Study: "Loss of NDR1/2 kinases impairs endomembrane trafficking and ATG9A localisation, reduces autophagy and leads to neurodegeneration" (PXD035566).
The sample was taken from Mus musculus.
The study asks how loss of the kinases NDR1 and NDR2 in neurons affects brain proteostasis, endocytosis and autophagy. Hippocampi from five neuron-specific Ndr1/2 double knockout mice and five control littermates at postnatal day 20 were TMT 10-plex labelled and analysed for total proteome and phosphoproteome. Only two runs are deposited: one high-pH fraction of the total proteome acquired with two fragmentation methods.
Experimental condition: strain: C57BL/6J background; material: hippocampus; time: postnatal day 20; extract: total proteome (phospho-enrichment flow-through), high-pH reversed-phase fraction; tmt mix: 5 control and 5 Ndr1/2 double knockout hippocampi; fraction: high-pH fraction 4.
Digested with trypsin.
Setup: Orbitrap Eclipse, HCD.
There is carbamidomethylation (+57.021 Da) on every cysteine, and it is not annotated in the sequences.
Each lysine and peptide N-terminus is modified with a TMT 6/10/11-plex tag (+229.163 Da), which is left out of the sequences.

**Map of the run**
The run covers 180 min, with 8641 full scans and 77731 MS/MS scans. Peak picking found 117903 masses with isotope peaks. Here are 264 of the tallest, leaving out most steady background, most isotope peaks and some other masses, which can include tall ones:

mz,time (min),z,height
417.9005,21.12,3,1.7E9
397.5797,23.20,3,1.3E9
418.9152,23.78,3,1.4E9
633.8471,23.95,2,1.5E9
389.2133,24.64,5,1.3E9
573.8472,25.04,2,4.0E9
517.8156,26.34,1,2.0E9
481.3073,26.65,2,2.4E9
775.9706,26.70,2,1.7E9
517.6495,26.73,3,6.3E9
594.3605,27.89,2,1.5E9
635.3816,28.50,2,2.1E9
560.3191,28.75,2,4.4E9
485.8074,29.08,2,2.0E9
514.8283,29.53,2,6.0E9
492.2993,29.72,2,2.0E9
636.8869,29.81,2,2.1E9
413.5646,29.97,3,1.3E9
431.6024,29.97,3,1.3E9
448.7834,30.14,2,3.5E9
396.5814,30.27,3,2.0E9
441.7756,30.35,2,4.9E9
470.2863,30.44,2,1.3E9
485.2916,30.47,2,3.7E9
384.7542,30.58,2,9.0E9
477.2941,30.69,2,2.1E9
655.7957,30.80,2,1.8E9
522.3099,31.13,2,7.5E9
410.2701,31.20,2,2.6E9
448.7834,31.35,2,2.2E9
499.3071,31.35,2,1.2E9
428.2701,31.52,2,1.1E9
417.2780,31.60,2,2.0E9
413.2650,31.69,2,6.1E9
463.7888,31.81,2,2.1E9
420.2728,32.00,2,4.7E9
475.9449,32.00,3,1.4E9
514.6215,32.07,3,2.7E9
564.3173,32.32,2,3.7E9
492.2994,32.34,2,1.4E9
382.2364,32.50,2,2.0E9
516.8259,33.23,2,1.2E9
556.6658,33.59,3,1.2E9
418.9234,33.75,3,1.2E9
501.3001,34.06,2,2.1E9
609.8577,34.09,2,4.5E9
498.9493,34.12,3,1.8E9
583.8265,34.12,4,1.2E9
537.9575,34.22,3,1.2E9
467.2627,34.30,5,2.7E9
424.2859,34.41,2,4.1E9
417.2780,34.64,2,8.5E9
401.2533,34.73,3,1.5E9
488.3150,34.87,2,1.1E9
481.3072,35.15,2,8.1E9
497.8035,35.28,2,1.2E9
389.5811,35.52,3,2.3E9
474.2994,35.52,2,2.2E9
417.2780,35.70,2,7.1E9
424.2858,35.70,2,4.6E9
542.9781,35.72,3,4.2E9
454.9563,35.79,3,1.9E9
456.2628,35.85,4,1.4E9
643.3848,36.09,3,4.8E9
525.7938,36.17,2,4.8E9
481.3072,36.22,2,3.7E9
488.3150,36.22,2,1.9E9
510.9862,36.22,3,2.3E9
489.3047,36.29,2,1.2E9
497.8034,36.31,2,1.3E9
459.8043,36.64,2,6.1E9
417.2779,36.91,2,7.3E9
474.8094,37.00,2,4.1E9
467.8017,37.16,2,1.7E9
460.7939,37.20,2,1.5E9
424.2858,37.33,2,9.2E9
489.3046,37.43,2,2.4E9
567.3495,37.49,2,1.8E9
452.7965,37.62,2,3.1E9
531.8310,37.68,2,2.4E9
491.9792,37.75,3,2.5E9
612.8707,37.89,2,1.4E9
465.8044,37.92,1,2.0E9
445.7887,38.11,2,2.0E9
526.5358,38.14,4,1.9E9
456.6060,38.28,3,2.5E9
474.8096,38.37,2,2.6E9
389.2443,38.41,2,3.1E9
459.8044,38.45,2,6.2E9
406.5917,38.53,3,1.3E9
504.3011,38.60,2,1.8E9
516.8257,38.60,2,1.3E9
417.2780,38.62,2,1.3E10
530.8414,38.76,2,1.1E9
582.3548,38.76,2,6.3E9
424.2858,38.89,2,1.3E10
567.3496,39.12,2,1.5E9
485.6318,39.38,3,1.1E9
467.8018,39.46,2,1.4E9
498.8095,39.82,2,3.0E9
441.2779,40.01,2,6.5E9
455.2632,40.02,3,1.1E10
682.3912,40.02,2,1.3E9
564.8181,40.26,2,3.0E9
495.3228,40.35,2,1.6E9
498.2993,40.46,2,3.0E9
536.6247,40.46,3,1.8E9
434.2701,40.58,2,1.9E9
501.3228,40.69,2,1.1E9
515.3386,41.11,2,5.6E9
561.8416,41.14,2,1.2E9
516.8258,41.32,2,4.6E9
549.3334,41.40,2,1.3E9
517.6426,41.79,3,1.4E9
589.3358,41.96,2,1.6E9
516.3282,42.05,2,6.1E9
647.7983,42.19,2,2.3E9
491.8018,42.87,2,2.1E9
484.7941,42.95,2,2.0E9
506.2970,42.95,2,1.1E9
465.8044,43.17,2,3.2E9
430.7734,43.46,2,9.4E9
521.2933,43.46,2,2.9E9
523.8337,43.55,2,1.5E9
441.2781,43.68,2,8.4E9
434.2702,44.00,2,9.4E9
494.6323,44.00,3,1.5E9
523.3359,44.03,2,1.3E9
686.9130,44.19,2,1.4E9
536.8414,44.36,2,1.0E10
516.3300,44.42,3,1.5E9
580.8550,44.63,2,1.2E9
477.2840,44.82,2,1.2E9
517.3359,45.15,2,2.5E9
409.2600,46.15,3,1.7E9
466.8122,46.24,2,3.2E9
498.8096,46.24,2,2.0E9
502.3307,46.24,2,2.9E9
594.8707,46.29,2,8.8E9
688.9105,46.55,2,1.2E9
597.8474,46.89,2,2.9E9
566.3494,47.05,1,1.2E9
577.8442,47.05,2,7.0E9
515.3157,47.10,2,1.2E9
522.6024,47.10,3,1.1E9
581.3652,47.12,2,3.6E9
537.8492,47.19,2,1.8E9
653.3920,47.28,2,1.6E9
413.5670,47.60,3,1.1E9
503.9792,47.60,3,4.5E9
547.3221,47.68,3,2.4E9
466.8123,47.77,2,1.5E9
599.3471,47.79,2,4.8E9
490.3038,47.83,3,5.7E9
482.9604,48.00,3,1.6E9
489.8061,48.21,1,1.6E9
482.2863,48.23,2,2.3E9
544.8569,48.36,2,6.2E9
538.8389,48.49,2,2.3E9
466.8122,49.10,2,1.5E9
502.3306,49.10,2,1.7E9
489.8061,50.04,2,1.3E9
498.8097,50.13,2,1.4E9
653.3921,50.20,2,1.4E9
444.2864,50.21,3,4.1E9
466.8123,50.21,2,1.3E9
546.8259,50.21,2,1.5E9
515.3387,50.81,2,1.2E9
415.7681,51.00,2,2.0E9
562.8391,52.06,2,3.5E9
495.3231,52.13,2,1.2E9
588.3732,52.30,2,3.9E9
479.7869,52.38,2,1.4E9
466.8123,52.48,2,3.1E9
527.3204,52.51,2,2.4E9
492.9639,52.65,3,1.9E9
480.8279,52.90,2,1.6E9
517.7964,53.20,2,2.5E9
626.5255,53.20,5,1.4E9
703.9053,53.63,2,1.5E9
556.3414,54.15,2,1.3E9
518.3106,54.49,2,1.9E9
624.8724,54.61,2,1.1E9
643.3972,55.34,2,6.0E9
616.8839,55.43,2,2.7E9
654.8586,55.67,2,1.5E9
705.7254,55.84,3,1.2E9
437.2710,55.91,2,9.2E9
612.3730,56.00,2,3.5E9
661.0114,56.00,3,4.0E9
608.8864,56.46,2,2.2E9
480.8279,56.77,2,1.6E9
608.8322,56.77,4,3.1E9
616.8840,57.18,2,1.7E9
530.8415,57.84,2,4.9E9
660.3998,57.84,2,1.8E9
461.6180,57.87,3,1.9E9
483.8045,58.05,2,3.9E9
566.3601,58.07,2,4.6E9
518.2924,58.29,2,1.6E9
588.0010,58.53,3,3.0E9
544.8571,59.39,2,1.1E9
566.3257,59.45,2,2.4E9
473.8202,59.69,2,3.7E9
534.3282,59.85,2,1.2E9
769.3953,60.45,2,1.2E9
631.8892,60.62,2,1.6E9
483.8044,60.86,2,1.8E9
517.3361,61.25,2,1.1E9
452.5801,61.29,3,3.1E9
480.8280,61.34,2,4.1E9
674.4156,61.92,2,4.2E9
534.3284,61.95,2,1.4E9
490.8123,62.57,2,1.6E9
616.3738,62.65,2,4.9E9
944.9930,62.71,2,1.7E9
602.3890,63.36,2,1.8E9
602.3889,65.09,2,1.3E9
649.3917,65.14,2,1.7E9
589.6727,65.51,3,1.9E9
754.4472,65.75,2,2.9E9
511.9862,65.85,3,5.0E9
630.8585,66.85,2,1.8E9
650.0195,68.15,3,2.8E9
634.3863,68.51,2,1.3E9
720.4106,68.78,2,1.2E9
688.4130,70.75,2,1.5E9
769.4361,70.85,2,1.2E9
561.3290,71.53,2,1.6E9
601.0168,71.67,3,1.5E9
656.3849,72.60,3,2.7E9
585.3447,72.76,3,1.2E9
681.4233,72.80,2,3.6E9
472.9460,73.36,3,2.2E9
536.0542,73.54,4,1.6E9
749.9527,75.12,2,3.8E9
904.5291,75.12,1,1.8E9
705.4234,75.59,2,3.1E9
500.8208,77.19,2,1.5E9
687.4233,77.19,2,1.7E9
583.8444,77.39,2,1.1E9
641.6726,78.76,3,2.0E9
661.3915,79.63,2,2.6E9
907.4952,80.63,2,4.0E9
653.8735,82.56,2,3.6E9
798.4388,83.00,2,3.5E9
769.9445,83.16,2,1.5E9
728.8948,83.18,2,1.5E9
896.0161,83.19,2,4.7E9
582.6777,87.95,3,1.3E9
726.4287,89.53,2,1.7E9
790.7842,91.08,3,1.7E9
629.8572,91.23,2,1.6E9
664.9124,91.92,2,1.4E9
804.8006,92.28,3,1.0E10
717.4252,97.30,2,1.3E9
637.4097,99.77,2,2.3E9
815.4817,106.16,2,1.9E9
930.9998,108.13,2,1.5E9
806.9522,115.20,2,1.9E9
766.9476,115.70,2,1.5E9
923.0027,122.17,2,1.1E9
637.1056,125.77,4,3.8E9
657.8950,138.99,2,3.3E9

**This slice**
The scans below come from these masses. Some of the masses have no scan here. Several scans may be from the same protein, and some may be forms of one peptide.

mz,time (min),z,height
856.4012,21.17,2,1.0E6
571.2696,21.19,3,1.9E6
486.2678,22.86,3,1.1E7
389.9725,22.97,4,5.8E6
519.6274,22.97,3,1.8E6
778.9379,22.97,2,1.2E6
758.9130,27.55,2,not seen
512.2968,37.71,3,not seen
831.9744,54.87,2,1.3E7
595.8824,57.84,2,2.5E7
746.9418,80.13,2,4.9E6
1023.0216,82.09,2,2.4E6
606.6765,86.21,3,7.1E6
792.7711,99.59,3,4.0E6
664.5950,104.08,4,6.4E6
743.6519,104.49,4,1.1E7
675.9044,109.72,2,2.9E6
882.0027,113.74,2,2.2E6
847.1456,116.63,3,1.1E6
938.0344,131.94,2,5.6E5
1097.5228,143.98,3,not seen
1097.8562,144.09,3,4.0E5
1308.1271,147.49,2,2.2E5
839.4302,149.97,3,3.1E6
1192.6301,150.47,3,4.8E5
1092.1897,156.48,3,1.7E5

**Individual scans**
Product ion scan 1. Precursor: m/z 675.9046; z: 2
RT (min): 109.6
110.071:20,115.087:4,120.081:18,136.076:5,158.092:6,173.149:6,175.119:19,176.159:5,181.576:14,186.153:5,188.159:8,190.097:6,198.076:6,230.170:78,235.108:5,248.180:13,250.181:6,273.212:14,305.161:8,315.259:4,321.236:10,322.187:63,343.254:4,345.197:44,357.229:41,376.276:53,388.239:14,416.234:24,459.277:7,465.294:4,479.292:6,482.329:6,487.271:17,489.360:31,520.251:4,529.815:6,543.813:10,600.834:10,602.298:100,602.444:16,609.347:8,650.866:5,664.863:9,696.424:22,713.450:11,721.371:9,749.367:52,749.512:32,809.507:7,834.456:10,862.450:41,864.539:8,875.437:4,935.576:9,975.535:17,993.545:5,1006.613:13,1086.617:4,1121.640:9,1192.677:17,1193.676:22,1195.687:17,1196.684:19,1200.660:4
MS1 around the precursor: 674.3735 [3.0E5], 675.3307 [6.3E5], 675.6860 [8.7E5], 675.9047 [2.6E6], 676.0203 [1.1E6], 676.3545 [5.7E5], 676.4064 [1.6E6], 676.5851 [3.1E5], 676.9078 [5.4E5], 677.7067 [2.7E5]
Assignments:
mz,ion
376.276,y1
489.360,y2
602.444,y3
749.512,y4
864.539,y5
935.576,y6
1006.613,y7
345.197,b1
416.234,b2
487.271,b3
602.298,b4
749.367,b5
862.450,b6
975.535,b7
388.239,a2
459.277,a3
721.371,a5
834.456,a6
120.081,immonium F
230.170,whole tag
Possible identities:
1) DAADFLLK	99%
Source protein: Death-associated protein kinase 1 (Dapk1, Q80YE7)

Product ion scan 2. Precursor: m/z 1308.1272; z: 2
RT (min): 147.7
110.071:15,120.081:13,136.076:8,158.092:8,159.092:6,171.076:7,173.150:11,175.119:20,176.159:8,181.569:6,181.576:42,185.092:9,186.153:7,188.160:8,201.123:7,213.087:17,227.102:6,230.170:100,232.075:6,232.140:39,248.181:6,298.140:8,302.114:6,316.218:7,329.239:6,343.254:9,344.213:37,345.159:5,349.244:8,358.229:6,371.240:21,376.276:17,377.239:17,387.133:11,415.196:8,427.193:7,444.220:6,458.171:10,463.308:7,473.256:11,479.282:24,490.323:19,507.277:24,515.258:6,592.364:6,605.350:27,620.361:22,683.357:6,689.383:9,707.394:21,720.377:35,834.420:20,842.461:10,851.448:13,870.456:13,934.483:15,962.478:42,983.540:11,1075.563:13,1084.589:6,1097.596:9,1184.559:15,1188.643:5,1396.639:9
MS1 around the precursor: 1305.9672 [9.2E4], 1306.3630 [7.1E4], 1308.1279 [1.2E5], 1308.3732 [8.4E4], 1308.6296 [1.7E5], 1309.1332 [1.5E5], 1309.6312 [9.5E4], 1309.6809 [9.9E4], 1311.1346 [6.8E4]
Assignments:
mz,ion
175.119,y1
344.213,b1
507.277,b2
620.361,b3
707.394,b4
870.456,b5
983.540,b6
1084.589,b7
158.092,y1-NH3
371.240,y3-CH4SO
1184.559,y10-CH4SO
1396.639,y12-CH4SO
689.383,b4-H2O
316.218,a1
479.282,a2
592.364,a3
842.461,a5
120.081,immonium F
136.076,immonium Y
230.170,whole tag
Possible identities:
1) NYLSYLTAPDYSAFETDIM(+15.99)R	90%
Source protein: Pre-mRNA-splicing factor SPF27 (Bcas2, Q9D287)

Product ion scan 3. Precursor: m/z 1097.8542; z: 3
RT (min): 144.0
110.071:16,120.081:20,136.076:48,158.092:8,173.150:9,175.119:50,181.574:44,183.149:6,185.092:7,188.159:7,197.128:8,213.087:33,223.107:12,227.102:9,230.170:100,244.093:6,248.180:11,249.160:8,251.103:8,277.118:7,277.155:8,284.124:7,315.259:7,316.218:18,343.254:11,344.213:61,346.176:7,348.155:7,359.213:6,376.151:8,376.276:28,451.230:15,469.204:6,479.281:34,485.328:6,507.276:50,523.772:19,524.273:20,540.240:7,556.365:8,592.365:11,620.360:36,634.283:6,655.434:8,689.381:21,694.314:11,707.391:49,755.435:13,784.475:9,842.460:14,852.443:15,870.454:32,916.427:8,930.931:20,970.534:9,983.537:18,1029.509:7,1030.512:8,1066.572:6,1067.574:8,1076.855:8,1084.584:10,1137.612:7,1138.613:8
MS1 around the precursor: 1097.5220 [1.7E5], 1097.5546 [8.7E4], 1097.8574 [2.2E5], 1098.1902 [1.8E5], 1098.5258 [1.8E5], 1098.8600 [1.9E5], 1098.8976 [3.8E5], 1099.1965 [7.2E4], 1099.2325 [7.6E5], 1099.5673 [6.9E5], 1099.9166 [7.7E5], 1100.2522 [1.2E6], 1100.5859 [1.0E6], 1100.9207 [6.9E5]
Assignments:
mz,ion
175.119,y1
451.230,y3
694.314,y5
344.213,b1
507.276,b2
620.360,b3
707.391,b4
870.454,b5
983.537,b6
1084.584,b7
158.092,y1-NH3
689.381,b4-H2O
852.443,b5-H2O
1066.572,b7-H2O
1137.612,b8-H2O
316.218,a1
479.281,a2
592.365,a3
842.460,a5
185.092,PD-CO internal
213.087,PD internal
223.107,SY-CO internal
244.093,NE internal
249.160,YL-CO internal
251.103,SY internal
277.118,FE internal
277.155,YL internal
284.124,APD internal
348.155,AFE internal
376.151,PDY internal
469.204,YSAF internal
120.081,immonium F
136.076,immonium Y
230.170,whole tag
1067.574,b7-H2O M+1
1138.613,b8-H2O M+1
Possible identities:
1) NYLSYLTAPDYSAFETDIM(+15.99)RNEFER selected as M+1	85%
Source protein: Pre-mRNA-splicing factor SPF27 (Bcas2, Q9D287)

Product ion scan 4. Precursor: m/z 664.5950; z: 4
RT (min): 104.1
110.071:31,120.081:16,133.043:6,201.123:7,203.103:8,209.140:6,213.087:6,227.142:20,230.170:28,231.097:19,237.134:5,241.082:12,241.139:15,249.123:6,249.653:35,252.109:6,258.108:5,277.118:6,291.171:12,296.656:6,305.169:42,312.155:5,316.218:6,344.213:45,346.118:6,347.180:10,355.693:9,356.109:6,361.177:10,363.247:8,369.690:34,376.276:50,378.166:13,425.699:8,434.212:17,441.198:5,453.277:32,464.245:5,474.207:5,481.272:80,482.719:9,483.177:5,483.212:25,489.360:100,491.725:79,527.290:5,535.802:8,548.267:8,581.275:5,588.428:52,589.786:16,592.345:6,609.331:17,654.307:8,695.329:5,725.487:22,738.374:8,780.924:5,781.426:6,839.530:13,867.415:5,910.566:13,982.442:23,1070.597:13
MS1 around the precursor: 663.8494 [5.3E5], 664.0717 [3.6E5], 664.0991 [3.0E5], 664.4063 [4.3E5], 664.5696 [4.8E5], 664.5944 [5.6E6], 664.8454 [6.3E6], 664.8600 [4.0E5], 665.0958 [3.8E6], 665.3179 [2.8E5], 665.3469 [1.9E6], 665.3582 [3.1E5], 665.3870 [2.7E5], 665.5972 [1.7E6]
Assignments:
mz,ion
376.276,y1
489.360,y2
588.428,y3
725.487,y4
363.247,y4^2+
839.530,y5
910.566,y6
1070.597,y7
535.802,y7^2+
592.345,y8^2+
780.924,y11^2+
344.213,b1
481.272,b2
241.139,b2^2+
609.331,b3
305.169,b3^2+
738.374,b4
369.690,b4^2+
867.415,b5
434.212,b5^2+
982.442,b6
491.725,b6^2+
548.267,b7^2+
527.290,y7-NH3^2+
464.245,b2-NH3
296.656,b3-NH3^2+
361.177,b4-NH3^2+
425.699,b5-NH3^2+
482.719,b6-H2O^2+
483.212,b6-NH3^2+
589.786,b8-H2O^2+
654.307,b9-H2O^2+
316.218,a1
453.277,a2
203.103,TE-CO internal
209.140,HV-CO internal
213.087,TE-H2O internal
231.097,TE internal
237.134,HV internal
249.123,EF-CO internal
252.109,NH internal
258.108,QE internal
277.118,EF internal
346.118,CAN internal
378.166,TEF internal
483.177,CANH internal
110.071,immonium H
120.081,immonium F
133.043,immonium C(cam)
230.170,whole tag
781.426,y11^2+ M+1
Possible identities:
1) NHQEEDLTEFLCANHVLK	99%
Source protein: Protein canopy homolog 3 (Cnpy3, Q9DAU1)

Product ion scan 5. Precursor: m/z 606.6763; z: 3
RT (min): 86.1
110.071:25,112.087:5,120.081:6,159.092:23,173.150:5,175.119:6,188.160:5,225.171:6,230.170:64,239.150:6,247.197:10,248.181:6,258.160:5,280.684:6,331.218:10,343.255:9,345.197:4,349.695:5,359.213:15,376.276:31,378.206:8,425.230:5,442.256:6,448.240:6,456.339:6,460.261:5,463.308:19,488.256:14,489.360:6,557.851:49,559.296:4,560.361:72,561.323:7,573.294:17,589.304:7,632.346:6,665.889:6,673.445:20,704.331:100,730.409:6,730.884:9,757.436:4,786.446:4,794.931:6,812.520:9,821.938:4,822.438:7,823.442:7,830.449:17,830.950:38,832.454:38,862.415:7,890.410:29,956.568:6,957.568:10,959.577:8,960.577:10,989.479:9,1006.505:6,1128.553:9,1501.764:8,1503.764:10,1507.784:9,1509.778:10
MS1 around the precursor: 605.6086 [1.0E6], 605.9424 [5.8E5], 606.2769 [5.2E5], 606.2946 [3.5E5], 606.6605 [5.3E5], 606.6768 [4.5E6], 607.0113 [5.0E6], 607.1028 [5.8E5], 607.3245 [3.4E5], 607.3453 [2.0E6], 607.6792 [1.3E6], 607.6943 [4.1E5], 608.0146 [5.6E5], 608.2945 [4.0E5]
Assignments:
mz,ion
376.276,y1
463.308,y2
560.361,y3
280.684,y3^2+
673.445,y4
557.851,y7^2+
665.889,y9^2+
730.409,y10^2+
359.213,b1
488.256,b2
589.304,b3
704.331,b4
890.410,b5
989.479,b6
573.294,b7^2+
812.520,y5-NH3
1128.553,b7-NH3
331.218,a1
460.261,a2
862.415,a5
442.256,WVR internal
112.087,immonium R-NH3
159.092,immonium W
230.170,whole tag
Possible identities:
1) EETDWVRLPSK	99%
Source protein: Protein canopy homolog 3 (Cnpy3, Q9DAU1)

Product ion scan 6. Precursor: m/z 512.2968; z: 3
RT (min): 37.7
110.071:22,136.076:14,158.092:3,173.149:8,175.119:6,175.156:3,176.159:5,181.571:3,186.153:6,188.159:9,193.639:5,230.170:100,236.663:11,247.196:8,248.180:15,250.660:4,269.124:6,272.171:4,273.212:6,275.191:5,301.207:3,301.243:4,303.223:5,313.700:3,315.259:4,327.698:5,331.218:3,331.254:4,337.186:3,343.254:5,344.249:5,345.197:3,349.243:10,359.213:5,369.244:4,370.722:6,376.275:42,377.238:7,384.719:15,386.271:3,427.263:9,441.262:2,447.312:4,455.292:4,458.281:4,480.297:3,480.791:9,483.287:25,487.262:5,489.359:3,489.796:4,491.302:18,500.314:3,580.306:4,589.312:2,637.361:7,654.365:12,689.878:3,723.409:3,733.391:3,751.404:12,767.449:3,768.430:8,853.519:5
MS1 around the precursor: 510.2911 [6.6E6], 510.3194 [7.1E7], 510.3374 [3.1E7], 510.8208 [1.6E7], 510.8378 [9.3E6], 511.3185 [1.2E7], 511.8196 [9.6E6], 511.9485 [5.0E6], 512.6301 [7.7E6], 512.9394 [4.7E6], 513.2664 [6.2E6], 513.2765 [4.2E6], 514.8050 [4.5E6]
Assignments:
mz,ion
376.275,y1
491.302,y2
654.365,y3
767.449,y4
386.271,b1
193.639,b1^2+
500.314,b2
250.660,b2^2+
327.698,b4^2+
768.430,b5
384.719,b5^2+
441.262,b6^2+
580.306,b8^2+
483.287,b2-NH3
637.361,b4-NH3
751.404,b5-NH3
269.124,NPG internal
136.076,immonium Y
230.170,whole tag
Possible identities:
1) RNPGNLYDK	99%
Source protein: Dolichyl-diphosphooligosaccharide--protein glycosyltransferase subunit STT3B (Stt3b, Q3TDQ1)

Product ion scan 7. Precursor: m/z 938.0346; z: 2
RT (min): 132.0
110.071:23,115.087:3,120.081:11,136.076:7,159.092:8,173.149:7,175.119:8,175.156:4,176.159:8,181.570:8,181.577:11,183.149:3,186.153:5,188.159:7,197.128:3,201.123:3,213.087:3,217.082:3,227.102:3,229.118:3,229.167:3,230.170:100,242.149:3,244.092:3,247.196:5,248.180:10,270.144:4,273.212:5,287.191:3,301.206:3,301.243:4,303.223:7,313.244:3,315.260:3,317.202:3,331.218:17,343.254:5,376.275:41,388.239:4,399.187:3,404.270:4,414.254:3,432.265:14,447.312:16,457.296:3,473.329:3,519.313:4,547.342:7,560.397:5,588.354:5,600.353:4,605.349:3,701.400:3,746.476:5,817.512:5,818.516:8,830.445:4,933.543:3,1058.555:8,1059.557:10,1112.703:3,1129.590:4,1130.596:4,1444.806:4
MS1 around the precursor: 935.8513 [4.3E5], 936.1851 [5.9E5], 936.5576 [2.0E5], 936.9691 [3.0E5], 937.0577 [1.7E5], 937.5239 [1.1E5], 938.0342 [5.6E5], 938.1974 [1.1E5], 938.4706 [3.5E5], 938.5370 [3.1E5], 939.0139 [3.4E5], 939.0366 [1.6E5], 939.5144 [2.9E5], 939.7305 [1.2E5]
Assignments:
mz,ion
376.275,y1
447.312,y2
560.397,y3
746.476,y4
817.512,y5
331.218,b1
432.265,b2
600.353,b4
701.400,b5
830.445,b6
1058.555,b8
1129.590,b9
414.254,b2-H2O
303.223,a1
404.270,a2
270.144,TPA internal
399.187,PATE internal
159.092,immonium W
230.170,whole tag
1059.557,b8 M+1
1130.596,b9 M+1
Possible identities:
1) TTPATELDAWLAK	99%
Source protein: UPF0696 protein C11orf68 homolog (Bles03, Q8VD62)

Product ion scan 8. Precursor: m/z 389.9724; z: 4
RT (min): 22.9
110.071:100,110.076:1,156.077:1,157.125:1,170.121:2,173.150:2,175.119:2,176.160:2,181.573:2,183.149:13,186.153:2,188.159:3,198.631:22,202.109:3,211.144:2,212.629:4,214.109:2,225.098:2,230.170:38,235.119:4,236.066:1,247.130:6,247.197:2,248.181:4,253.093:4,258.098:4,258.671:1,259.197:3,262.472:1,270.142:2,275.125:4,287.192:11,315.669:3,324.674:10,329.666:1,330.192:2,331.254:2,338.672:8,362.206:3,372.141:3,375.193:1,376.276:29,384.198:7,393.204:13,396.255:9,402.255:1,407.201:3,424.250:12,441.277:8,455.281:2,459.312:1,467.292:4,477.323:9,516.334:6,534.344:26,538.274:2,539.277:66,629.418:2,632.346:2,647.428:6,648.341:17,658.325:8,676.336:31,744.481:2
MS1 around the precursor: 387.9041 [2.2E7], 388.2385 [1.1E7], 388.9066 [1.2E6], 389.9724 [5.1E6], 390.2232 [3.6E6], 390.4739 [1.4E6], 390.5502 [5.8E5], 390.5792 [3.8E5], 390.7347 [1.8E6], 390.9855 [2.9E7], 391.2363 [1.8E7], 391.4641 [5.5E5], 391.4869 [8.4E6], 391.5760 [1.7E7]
Assignments:
mz,ion
376.276,y1
477.323,y2
534.344,y3
647.428,y4
744.481,y5
441.277,y6^2+
287.192,b1
424.250,b2
212.629,b2^2+
539.277,b3
270.142,b3^2+
676.336,b4
338.672,b4^2+
407.201,b5^2+
459.312,y2-H2O
516.334,y3-H2O
258.671,y3-H2O^2+
629.418,y4-H2O
658.325,b4-H2O
329.666,b4-H2O^2+
259.197,a1
396.255,a2
648.341,a4
183.149,PL-CO internal
211.144,PL internal
225.098,HD-CO internal
235.119,HP internal
247.130,HH-CO internal
253.093,HD internal
275.125,HH internal
110.071,immonium H
230.170,whole tag
Possible identities:
1) GHDHHPLGTK	99%
Source protein: SAM and SH3 domain-containing protein 1 (Sash1, P59808)

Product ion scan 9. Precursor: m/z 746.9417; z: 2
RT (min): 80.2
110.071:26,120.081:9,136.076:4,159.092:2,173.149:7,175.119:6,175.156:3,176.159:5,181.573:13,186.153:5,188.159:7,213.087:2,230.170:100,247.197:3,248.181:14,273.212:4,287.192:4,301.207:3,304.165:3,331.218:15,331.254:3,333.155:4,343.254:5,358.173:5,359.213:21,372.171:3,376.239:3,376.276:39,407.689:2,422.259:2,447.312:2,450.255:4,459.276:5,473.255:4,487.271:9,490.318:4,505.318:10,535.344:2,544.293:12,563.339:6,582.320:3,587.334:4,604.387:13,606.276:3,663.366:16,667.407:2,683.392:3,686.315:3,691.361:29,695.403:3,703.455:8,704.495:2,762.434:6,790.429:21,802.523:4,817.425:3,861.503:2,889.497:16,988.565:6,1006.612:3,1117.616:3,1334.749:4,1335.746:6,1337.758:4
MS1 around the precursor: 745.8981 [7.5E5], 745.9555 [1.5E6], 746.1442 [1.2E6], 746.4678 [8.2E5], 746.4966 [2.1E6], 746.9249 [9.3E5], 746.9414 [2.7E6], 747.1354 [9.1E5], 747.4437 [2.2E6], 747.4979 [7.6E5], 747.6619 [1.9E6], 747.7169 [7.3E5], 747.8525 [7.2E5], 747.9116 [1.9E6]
Assignments:
mz,ion
376.276,y1
505.318,y2
604.387,y3
703.455,y4
802.523,y5
1006.612,y7
359.213,b1
487.271,b2
544.293,b3
691.361,b4
790.429,b5
889.497,b6
988.565,b7
1117.616,b8
331.218,a1
459.276,a2
663.366,a4
762.434,a5
861.503,a6
304.165,GFV internal
333.155,QGF internal
120.081,immonium F
230.170,whole tag
Possible identities:
1) EQGFVVVEK	99%
Source protein: Nuclear receptor coactivator 7 (Ncoa7, Q6DFV7)

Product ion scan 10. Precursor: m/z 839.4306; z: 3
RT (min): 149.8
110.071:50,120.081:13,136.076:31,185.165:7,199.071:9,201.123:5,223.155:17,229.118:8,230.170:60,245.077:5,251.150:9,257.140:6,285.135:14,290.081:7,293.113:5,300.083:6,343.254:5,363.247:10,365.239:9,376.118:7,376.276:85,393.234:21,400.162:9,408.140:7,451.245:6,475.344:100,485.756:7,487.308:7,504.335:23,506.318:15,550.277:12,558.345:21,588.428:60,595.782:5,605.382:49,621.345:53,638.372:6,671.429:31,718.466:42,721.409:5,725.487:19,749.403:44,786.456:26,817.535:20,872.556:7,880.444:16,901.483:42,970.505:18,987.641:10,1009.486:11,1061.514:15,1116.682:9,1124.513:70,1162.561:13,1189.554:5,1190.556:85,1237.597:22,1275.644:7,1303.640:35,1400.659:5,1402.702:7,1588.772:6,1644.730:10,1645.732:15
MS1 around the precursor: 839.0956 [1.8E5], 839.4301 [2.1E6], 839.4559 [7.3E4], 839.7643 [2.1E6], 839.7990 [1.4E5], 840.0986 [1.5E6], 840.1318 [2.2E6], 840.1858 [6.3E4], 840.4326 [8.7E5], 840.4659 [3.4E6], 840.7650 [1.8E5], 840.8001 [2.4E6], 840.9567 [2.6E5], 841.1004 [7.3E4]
Assignments:
mz,ion
376.276,y1
475.344,y2
588.428,y3
725.487,y4
363.247,y4^2+
872.556,y5
393.234,b1
506.318,b2
621.345,b3
749.403,b4
880.444,b5
1009.486,b6
1124.513,b7
1237.597,b8
1400.659,b9
1644.730,b11
365.239,a1
721.409,a4
201.123,LD-CO internal
223.155,HI-CO internal
229.118,LD internal
245.077,ED internal
251.150,HI internal
257.140,FH-CO internal
285.135,FH internal
293.113,YE internal
376.118,MED internal
400.162,DFH internal
408.140,YED internal
110.071,immonium H
120.081,immonium F
136.076,immonium Y
230.170,whole tag
1645.732,b11 M+1
Possible identities:
1) YLDQMEDLYEDFHIVK	99%
Source protein: ATPase GET3 (Get3, O54984)

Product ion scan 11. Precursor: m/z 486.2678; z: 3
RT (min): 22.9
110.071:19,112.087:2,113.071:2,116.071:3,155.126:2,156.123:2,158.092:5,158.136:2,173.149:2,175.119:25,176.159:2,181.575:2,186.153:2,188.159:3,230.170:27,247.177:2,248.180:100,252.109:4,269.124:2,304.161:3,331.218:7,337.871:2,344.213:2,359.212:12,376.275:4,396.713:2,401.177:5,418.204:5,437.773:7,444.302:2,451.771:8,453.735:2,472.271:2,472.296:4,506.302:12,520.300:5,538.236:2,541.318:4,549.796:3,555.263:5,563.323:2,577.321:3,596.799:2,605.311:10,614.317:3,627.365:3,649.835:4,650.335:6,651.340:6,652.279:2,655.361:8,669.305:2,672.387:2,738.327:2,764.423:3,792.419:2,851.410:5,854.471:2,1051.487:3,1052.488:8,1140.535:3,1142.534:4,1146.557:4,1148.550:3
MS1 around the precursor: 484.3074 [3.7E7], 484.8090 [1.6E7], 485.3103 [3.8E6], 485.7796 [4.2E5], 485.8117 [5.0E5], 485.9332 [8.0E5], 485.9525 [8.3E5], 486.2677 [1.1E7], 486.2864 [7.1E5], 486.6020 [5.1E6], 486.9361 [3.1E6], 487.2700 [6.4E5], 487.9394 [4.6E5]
Assignments: -
Possible identities: no peptide assigned

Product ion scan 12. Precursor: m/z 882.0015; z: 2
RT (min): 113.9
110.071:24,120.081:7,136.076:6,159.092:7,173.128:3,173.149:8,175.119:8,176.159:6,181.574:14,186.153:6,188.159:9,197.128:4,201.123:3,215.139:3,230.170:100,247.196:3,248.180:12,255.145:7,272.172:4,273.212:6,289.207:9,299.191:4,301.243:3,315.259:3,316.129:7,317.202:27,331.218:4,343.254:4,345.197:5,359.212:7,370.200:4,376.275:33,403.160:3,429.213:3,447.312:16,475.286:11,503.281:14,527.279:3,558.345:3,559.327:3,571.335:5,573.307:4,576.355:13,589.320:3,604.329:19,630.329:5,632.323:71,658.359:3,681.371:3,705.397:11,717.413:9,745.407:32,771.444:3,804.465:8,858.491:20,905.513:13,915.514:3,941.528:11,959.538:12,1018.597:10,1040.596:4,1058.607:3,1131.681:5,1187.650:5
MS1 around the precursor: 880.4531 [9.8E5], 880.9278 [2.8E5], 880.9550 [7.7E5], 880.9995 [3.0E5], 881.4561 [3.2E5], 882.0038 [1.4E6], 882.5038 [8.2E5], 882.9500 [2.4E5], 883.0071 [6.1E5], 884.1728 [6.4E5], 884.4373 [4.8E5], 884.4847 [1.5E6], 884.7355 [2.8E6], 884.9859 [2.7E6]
Assignments:
mz,ion
376.275,y1
447.312,y2
576.355,y3
705.397,y4
804.465,y5
905.513,y6
1018.597,y7
1131.681,y8
317.202,b1
503.281,b2
632.323,b3
745.407,b4
858.491,b5
959.538,b6
1058.607,b7
1187.650,b8
558.345,y3-H2O
559.327,y3-NH3
941.528,b6-H2O
1040.596,b7-H2O
289.207,a1
475.286,a2
604.329,a3
717.413,a4
173.128,TV-CO internal
197.128,IT-H2O internal
201.123,TV internal
215.139,IT internal
316.129,WE internal
429.213,WEI internal
159.092,immonium W
230.170,whole tag
Possible identities:
1) SWEIITVEEAK	99%
Source protein: Nuclear receptor coactivator 7 (Ncoa7, Q6DFV7)

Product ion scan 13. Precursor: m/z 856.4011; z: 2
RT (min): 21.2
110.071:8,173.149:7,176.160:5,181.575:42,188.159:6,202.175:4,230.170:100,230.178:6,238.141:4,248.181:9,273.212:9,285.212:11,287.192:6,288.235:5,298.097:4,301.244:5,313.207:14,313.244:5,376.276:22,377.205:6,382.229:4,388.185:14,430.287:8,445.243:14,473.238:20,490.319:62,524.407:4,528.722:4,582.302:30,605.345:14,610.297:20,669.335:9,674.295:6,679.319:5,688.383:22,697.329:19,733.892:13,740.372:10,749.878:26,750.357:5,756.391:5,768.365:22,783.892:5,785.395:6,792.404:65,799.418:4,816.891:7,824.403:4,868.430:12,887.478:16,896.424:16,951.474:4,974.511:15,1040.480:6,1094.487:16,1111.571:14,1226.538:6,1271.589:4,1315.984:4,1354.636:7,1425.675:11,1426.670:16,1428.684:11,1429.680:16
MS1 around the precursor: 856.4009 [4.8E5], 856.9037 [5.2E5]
Assignments:
mz,ion
376.276,y1
490.319,y2
605.345,y3
951.474,y6
377.205,b1
674.295,b3
688.383,y4-CH4SO
887.478,y6-CH4SO
974.511,y7-CH4SO
1111.571,y8-CH4SO
473.238,b2-CH4SO
610.297,b3-CH4SO
697.329,b4-CH4SO
768.365,b5-CH4SO
896.424,b6-CH4SO
824.403,prec-CH4SO^2+
110.071,immonium H
230.170,whole tag
Possible identities:
1) M(+15.99)CHSAQM(+15.99)DNK	90%
Source protein: Nuclear receptor coactivator 7 (Ncoa7, Q6DFV7)

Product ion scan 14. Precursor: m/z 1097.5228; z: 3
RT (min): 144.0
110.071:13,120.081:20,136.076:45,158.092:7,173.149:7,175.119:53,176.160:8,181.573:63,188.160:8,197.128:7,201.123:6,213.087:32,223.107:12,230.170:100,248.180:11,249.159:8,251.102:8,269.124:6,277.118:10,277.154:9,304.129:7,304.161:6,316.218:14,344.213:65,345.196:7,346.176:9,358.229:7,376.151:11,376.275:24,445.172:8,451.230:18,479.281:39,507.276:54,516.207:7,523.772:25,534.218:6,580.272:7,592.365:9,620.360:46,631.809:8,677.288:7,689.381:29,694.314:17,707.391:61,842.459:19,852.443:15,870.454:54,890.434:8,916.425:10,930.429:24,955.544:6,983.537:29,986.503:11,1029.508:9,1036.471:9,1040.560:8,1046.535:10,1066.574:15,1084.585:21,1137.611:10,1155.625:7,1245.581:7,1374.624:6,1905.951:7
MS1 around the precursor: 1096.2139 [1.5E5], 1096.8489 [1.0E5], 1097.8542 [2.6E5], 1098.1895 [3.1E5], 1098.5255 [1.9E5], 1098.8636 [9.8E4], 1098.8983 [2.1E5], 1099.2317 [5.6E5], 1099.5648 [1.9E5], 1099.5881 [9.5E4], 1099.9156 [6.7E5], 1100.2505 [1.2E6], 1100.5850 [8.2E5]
Against scan 2, the neutral mass is about 675.31 Da heavier. Shared peaks include that scan's b1, b2, b3, b4, b5, b6, b7 and y1.
Assignments:
mz,ion
175.119,y1
304.161,y2
451.230,y3
580.272,y4
694.314,y5
344.213,b1
507.276,b2
620.360,b3
707.391,b4
870.454,b5
983.537,b6
1084.585,b7
1155.625,b8
158.092,y1-NH3
677.288,y5-NH3
1046.535,y8-CH4SO
689.381,b4-H2O
852.443,b5-H2O
1066.574,b7-H2O
1137.611,b8-H2O
316.218,a1
479.281,a2
592.365,a3
842.459,a5
955.544,a6
201.123,LS internal
213.087,PD internal
223.107,SY-CO internal
249.159,YL-CO internal
251.102,SY internal
277.118,FE internal
277.154,YL internal
376.151,PDY internal
534.218,PDYSA internal
120.081,immonium F
136.076,immonium Y
230.170,whole tag
Possible identities:
1) NYLSYLTAPDYSAFETDIM(+15.99)RNEFER	99%
Source protein: Pre-mRNA-splicing factor SPF27 (Bcas2, Q9D287)

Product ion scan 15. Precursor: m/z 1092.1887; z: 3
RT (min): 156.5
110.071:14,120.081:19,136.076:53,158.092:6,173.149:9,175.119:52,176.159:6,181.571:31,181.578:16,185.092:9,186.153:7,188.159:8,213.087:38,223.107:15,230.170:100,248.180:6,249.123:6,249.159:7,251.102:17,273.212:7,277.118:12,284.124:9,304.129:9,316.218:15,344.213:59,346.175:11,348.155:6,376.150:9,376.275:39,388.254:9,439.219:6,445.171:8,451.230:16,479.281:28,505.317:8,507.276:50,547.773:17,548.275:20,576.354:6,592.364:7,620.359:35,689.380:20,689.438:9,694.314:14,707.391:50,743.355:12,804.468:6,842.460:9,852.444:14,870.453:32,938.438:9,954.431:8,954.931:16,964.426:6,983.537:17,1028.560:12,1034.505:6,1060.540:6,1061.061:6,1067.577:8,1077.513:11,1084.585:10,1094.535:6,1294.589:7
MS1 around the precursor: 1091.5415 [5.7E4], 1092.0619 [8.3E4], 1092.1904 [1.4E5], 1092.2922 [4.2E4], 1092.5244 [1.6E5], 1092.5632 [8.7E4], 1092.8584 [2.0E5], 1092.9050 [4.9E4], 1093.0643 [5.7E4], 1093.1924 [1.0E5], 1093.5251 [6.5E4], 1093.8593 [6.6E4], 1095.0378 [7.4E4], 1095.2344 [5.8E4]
Relative to scan 14, the neutral mass is about 16.00 Da lighter. Shared peaks include scan 14's b3, b4, b5, b6, b7, y1, y3 and y5.
Assignments:
mz,ion
175.119,y1
451.230,y3
694.314,y5
1094.535,y8
547.773,y8^2+
954.431,y15^2+
344.213,b1
507.276,b2
620.359,b3
707.391,b4
870.453,b5
983.537,b6
1084.585,b7
158.092,y1-NH3
964.426,y7-NH3
1077.513,y8-NH3
689.380,b4-H2O
852.444,b5-H2O
316.218,a1
479.281,a2
592.364,a3
842.460,a5
185.092,PD-CO internal
213.087,PD internal
223.107,SY-CO internal
249.123,FE-CO internal
251.102,SY internal
277.118,FE internal
284.124,APD internal
348.155,AFE internal
376.150,PDY internal
120.081,immonium F
136.076,immonium Y
230.170,whole tag
548.275,y8^2+ M+1
954.931,y15^2+ M+1
Possible identities:
1) NYLSYLTAPDYSAFETDIMRNEFER	99%
Source protein: Pre-mRNA-splicing factor SPF27 (Bcas2, Q9D287)

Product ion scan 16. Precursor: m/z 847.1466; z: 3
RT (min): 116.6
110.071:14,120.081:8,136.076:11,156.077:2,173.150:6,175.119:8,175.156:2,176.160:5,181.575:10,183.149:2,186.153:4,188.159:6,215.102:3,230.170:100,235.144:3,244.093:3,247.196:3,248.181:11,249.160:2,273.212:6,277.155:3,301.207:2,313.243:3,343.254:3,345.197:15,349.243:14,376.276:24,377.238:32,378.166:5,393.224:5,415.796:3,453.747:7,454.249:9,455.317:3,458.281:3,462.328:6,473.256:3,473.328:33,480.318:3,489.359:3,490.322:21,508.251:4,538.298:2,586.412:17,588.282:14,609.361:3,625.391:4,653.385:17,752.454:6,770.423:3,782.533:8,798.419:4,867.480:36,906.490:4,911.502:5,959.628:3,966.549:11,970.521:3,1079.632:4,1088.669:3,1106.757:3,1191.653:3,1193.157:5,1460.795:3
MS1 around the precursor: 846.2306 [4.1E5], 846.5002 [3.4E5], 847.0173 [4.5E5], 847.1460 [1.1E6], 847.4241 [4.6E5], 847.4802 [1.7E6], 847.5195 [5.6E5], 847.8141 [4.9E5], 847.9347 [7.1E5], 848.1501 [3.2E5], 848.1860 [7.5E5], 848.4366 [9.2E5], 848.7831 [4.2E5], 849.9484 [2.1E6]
Assignments:
mz,ion
376.276,y1
473.328,y2
415.796,y3^2+
959.628,y4
480.318,y4^2+
1088.669,y5
609.361,y6^2+
1460.795,y8
377.238,b1
490.322,b2
653.385,b3
752.454,b4
867.480,b5
966.549,b6
1079.632,b7
455.317,y2-H2O
349.243,a1
462.328,a2
625.391,a3
215.102,VD internal
244.093,NE internal
249.160,IY-CO internal
277.155,IY internal
378.166,YVD internal
120.081,immonium F
136.076,immonium Y
230.170,whole tag
Possible identities:
1) FIYVDVLNEEEEKPK	99%
Source protein: SAM and SH3 domain-containing protein 1 (Sash1, P59808)
Apparently also in the isolation window: REYLDLTASNNFYVDDFAR [z=3] - y1 175.119, y3 393.224, y4 508.251, b5 906.490, b8 1191.653

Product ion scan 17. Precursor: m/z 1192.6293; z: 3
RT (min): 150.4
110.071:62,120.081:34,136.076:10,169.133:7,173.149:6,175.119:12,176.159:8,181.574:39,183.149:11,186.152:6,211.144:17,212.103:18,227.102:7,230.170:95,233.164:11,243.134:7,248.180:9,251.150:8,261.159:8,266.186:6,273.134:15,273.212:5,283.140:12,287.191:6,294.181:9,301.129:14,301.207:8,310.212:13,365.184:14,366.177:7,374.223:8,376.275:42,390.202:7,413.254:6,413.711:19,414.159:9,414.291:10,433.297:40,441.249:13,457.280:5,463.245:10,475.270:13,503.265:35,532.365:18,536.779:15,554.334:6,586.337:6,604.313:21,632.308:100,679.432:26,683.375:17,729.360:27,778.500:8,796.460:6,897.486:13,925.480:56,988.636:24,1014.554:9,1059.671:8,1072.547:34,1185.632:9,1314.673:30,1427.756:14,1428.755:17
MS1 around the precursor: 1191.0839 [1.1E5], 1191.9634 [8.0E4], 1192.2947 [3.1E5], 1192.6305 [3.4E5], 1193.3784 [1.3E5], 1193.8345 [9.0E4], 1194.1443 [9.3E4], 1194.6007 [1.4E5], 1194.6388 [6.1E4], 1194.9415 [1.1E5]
Assignments: -
Possible identities: no peptide assigned
Several fragments fit a peptide of similar m/z: GSEEPPVFLEIHYMGSPNATEAPLVFVGK [z=3] - b2 374.223, y1 376.275, y2 433.297, b3 503.265, y3 532.365, b4 632.308, y4 679.432, b5 729.360, y5 778.500, b7 925.480, y7 988.636, y8 1059.671, b8 1072.547, b9 1185.632, b10 1314.673, b11 1427.756

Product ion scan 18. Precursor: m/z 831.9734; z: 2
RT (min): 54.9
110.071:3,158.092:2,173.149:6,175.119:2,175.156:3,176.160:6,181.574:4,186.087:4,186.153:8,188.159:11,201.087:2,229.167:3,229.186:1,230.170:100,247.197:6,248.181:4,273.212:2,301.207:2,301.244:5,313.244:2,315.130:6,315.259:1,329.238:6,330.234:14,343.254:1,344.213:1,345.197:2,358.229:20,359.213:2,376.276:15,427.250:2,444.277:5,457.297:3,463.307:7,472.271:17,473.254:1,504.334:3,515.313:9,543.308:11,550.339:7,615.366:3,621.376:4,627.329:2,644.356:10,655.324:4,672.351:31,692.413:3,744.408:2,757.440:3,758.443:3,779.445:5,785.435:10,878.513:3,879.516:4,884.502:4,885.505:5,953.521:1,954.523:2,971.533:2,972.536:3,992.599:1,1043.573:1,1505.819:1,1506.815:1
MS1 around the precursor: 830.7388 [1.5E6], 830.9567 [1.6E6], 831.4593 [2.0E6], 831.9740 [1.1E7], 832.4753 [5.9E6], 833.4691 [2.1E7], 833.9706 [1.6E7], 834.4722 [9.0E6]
Assignments:
mz,ion
376.276,y1
463.307,y2
550.339,y3
621.376,y4
692.413,y5
779.445,y6
878.513,y7
358.229,b1
472.271,b2
543.308,b3
672.351,b4
785.435,b5
884.502,b6
971.533,b7
644.356,y11-H2O^2+
655.324,b4-NH3
953.521,b7-H2O
330.234,a1
444.277,a2
515.313,a3
757.440,a5
158.092,NA-CO internal
186.087,NA internal
201.087,AE internal
315.130,NAE internal
230.170,whole tag
885.505,b6 M+1
Possible identities:
1) QNAEIVSAASSK	99%
Source protein: Nuclear receptor coactivator 7 (Ncoa7, Q6DFV7)

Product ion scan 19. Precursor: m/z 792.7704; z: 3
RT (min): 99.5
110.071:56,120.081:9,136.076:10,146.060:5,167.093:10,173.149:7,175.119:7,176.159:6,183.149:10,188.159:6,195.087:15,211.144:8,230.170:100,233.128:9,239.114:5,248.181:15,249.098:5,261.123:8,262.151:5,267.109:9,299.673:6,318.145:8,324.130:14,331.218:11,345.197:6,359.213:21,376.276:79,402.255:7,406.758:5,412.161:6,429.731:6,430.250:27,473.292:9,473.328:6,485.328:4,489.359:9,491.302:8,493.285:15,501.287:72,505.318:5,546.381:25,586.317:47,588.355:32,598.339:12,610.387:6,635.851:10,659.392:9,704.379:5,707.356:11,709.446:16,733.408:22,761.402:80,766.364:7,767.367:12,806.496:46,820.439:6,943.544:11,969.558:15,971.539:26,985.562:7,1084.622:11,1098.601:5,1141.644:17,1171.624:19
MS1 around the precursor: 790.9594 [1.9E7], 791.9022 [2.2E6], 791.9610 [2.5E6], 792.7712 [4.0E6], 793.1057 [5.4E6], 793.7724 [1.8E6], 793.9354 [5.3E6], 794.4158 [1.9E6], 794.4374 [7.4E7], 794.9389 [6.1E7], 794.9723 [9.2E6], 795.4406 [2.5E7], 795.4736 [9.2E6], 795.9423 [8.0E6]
Assignments:
mz,ion
376.276,y1
489.359,y2
546.381,y3
709.446,y4
806.496,y5
969.558,y6
1098.601,y7
359.213,b1
430.250,b2
501.287,b3
598.339,b4
761.402,b5
971.539,b7
1084.622,b8
1141.644,b9
704.379,b11^2+
331.218,a1
402.255,a2
473.292,a3
733.408,a5
943.544,a7
167.093,GH-CO internal
183.149,PL-CO internal
195.087,GH internal
211.144,PL internal
233.128,PY-CO internal
239.114,HE-CO internal
249.098,HE-H2O internal
261.123,PY internal
267.109,HE internal
318.145,PYG internal
324.130,GHE internal
110.071,immonium H
136.076,immonium Y
230.170,whole tag
Possible identities:
1) EAAPYPLIGHEYPYGIK	99%
Source protein: Rho GTPase-activating protein 20 (Arhgap20, Q6IFT4)

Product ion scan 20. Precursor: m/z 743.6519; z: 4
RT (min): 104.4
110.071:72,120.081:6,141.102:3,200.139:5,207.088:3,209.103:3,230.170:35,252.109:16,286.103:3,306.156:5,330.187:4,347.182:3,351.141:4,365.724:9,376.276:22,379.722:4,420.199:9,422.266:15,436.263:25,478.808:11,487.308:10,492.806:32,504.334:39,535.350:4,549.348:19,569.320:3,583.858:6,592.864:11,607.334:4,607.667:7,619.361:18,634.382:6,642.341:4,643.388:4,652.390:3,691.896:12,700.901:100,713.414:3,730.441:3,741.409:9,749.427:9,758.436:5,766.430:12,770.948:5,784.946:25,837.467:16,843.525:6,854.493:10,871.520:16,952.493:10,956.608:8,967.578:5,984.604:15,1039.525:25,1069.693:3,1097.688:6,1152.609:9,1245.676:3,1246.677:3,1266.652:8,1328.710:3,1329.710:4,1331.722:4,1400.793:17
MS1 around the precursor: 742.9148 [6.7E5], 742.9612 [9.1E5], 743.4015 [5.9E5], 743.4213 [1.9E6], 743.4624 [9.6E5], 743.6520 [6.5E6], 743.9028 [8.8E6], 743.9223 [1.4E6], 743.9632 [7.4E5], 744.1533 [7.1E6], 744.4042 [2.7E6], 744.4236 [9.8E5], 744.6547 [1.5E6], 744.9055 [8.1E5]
Assignments:
mz,ion
376.276,y1
504.334,y2
619.361,y3
766.430,y4
837.467,y5
952.493,y6
1039.525,y7
1152.609,y8
1266.652,y9
330.187,b4^2+
758.436,b5
379.722,b5^2+
871.520,b6
436.263,b6^2+
984.604,b7
492.806,b7^2+
1097.688,b8
549.348,b8^2+
592.864,b9^2+
643.388,b10^2+
1400.793,b11
700.901,b11^2+
749.427,b12^2+
784.946,b13^2+
569.320,b14^3+
607.334,b15^3+
487.308,y2-NH3
642.341,b4-NH3
741.409,b5-NH3
854.493,b6-NH3
967.578,b7-NH3
583.858,b9-H2O^2+
634.382,b10-H2O^2+
691.896,b11-H2O^2+
730.441,a5
843.525,a6
956.608,a7
1069.693,a8
209.103,AH internal
252.109,HN internal
306.156,PAH internal
420.199,PAHN internal
110.071,immonium H
120.081,immonium F
230.170,whole tag
607.667,b15^3+ M+1
Possible identities:
1) GRESVLIISTDPAHNISDAFDQK	99%
Source protein: ATPase GET3 (Get3, O54984)

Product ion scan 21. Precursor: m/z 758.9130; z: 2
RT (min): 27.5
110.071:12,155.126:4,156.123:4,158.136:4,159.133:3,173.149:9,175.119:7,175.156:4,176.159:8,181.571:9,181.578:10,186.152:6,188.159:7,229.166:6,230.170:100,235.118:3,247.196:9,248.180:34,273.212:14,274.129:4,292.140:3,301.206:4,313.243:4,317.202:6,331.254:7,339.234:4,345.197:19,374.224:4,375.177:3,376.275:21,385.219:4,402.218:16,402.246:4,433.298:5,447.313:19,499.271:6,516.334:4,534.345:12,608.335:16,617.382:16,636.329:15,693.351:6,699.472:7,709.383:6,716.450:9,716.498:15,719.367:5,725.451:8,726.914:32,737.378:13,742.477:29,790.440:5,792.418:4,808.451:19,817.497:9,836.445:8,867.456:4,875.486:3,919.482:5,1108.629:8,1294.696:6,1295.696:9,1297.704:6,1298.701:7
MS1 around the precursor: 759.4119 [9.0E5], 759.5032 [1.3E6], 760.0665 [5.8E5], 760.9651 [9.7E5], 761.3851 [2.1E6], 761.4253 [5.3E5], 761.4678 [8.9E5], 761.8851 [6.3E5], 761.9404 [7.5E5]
Assignments:
mz,ion
376.275,y1
447.313,y2
534.345,y3
345.197,b1
402.218,b2
499.271,b3
636.329,b4
737.378,b5
836.445,b6
516.334,y3-H2O
617.382,y4-CH4SO
716.450,y5-CH4SO
817.497,y6-CH4SO
1108.629,y9-CH4SO
719.367,b5-H2O
919.482,b7-CH4SO
317.202,a1
374.224,a2
608.335,a4
709.383,a5
808.451,a6
726.914,prec-CH4SO^2+
292.140,GPH internal
110.071,immonium H
230.170,whole tag
Possible identities:
1) DGPHTVM(+15.99)SAK	99%
Source protein: Nuclear receptor coactivator 7 (Ncoa7, Q6DFV7)

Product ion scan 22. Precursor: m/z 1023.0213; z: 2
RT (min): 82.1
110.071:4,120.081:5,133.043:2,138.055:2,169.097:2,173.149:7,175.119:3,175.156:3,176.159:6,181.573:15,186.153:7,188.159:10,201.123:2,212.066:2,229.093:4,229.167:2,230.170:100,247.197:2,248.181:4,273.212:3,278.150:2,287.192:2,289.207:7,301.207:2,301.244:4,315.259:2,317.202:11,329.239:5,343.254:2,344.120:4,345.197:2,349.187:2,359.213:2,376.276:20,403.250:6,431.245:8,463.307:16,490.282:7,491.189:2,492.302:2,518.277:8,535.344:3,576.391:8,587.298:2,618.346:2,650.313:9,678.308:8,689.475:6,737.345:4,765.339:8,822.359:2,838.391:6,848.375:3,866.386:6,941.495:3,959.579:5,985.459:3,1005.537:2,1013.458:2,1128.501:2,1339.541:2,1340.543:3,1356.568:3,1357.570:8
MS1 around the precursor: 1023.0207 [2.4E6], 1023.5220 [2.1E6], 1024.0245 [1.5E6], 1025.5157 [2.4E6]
Assignments:
mz,ion
376.276,y1
463.307,y2
576.391,y3
689.475,y4
317.202,b1
431.245,b2
518.277,b3
678.308,b4
765.339,b5
866.386,b6
1013.458,b7
1356.568,b10
848.375,b6-H2O
1339.541,b10-NH3
289.207,a1
403.250,a2
490.282,a3
650.313,a4
737.345,a5
838.391,a6
985.459,a7
344.120,NND internal
491.189,FNND internal
120.081,immonium F
133.043,immonium C(cam)
230.170,whole tag
Possible identities:
1) SNSCSTFNNDILSK	99%
Source protein: Nuclear receptor coactivator 7 (Ncoa7, Q6DFV7)

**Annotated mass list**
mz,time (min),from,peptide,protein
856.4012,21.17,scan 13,M(+15.99)CHSAQM(+15.99)DNK,Ncoa7
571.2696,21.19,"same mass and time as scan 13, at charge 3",M(+15.99)CHSAQM(+15.99)DNK,Ncoa7
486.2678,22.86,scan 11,unlabelled,-
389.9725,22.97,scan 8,GHDHHPLGTK,Sash1
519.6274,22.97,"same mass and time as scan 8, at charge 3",GHDHHPLGTK,Sash1
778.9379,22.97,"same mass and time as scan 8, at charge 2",GHDHHPLGTK,Sash1
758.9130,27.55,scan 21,DGPHTVM(+15.99)SAK,Ncoa7
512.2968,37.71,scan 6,RNPGNLYDK,Stt3b
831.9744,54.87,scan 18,QNAEIVSAASSK,Ncoa7
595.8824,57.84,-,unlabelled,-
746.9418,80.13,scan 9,EQGFVVVEK,Ncoa7
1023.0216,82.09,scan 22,SNSCSTFNNDILSK,Ncoa7
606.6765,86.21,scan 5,EETDWVRLPSK,Cnpy3
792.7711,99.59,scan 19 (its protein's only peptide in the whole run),EAAPYPLIGHEYPYGIK,Arhgap20 (rests on one peptide)
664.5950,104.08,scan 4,NHQEEDLTEFLCANHVLK,Cnpy3
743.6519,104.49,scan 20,GRESVLIISTDPAHNISDAFDQK,Get3
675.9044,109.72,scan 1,DAADFLLK,Dapk1
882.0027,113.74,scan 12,SWEIITVEEAK,Ncoa7
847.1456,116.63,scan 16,FIYVDVLNEEEEKPK,Sash1
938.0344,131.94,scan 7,TTPATELDAWLAK,Bles03
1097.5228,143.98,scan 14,NYLSYLTAPDYSAFETDIM(+15.99)RNEFER,Bcas2
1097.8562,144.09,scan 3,NYLSYLTAPDYSAFETDIM(+15.99)RNEFER selected as M+1,Bcas2
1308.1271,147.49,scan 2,NYLSYLTAPDYSAFETDIM(+15.99)R,Bcas2
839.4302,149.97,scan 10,YLDQMEDLYEDFHIVK,Get3
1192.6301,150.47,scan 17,unlabelled,-
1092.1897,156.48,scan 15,NYLSYLTAPDYSAFETDIMRNEFER,Bcas2

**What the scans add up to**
- Scans 2, 3, 14 and 15: 2 peptides of Pre-mRNA-splicing factor SPF27 (Bcas2, Q9D287). These scans cover residues 48-72 of its 225 residues.
- Scans 4 and 5: 2 peptides of Protein canopy homolog 3 (Cnpy3, Q9DAU1). These scans cover residues 38-48 and 183-200 of its 276 residues.
- Scans 8 and 16: 2 peptides of SAM and SH3 domain-containing protein 1 (Sash1, P59808). These scans cover residues 600-614 and 944-953 of its 1230 residues.
- Scans 9, 12, 13, 18, 21 and 22: 6 peptides of Nuclear receptor coactivator 7 (Ncoa7, Q6DFV7). These scans cover residues 29-40, 448-457, 616-625, 720-728, 745-755 and 915-928 of its 943 residues.
- Scans 10 and 20: 2 peptides of ATPase GET3 (Get3, O54984). These scans cover residues 64-86 and 302-317 of its 348 residues.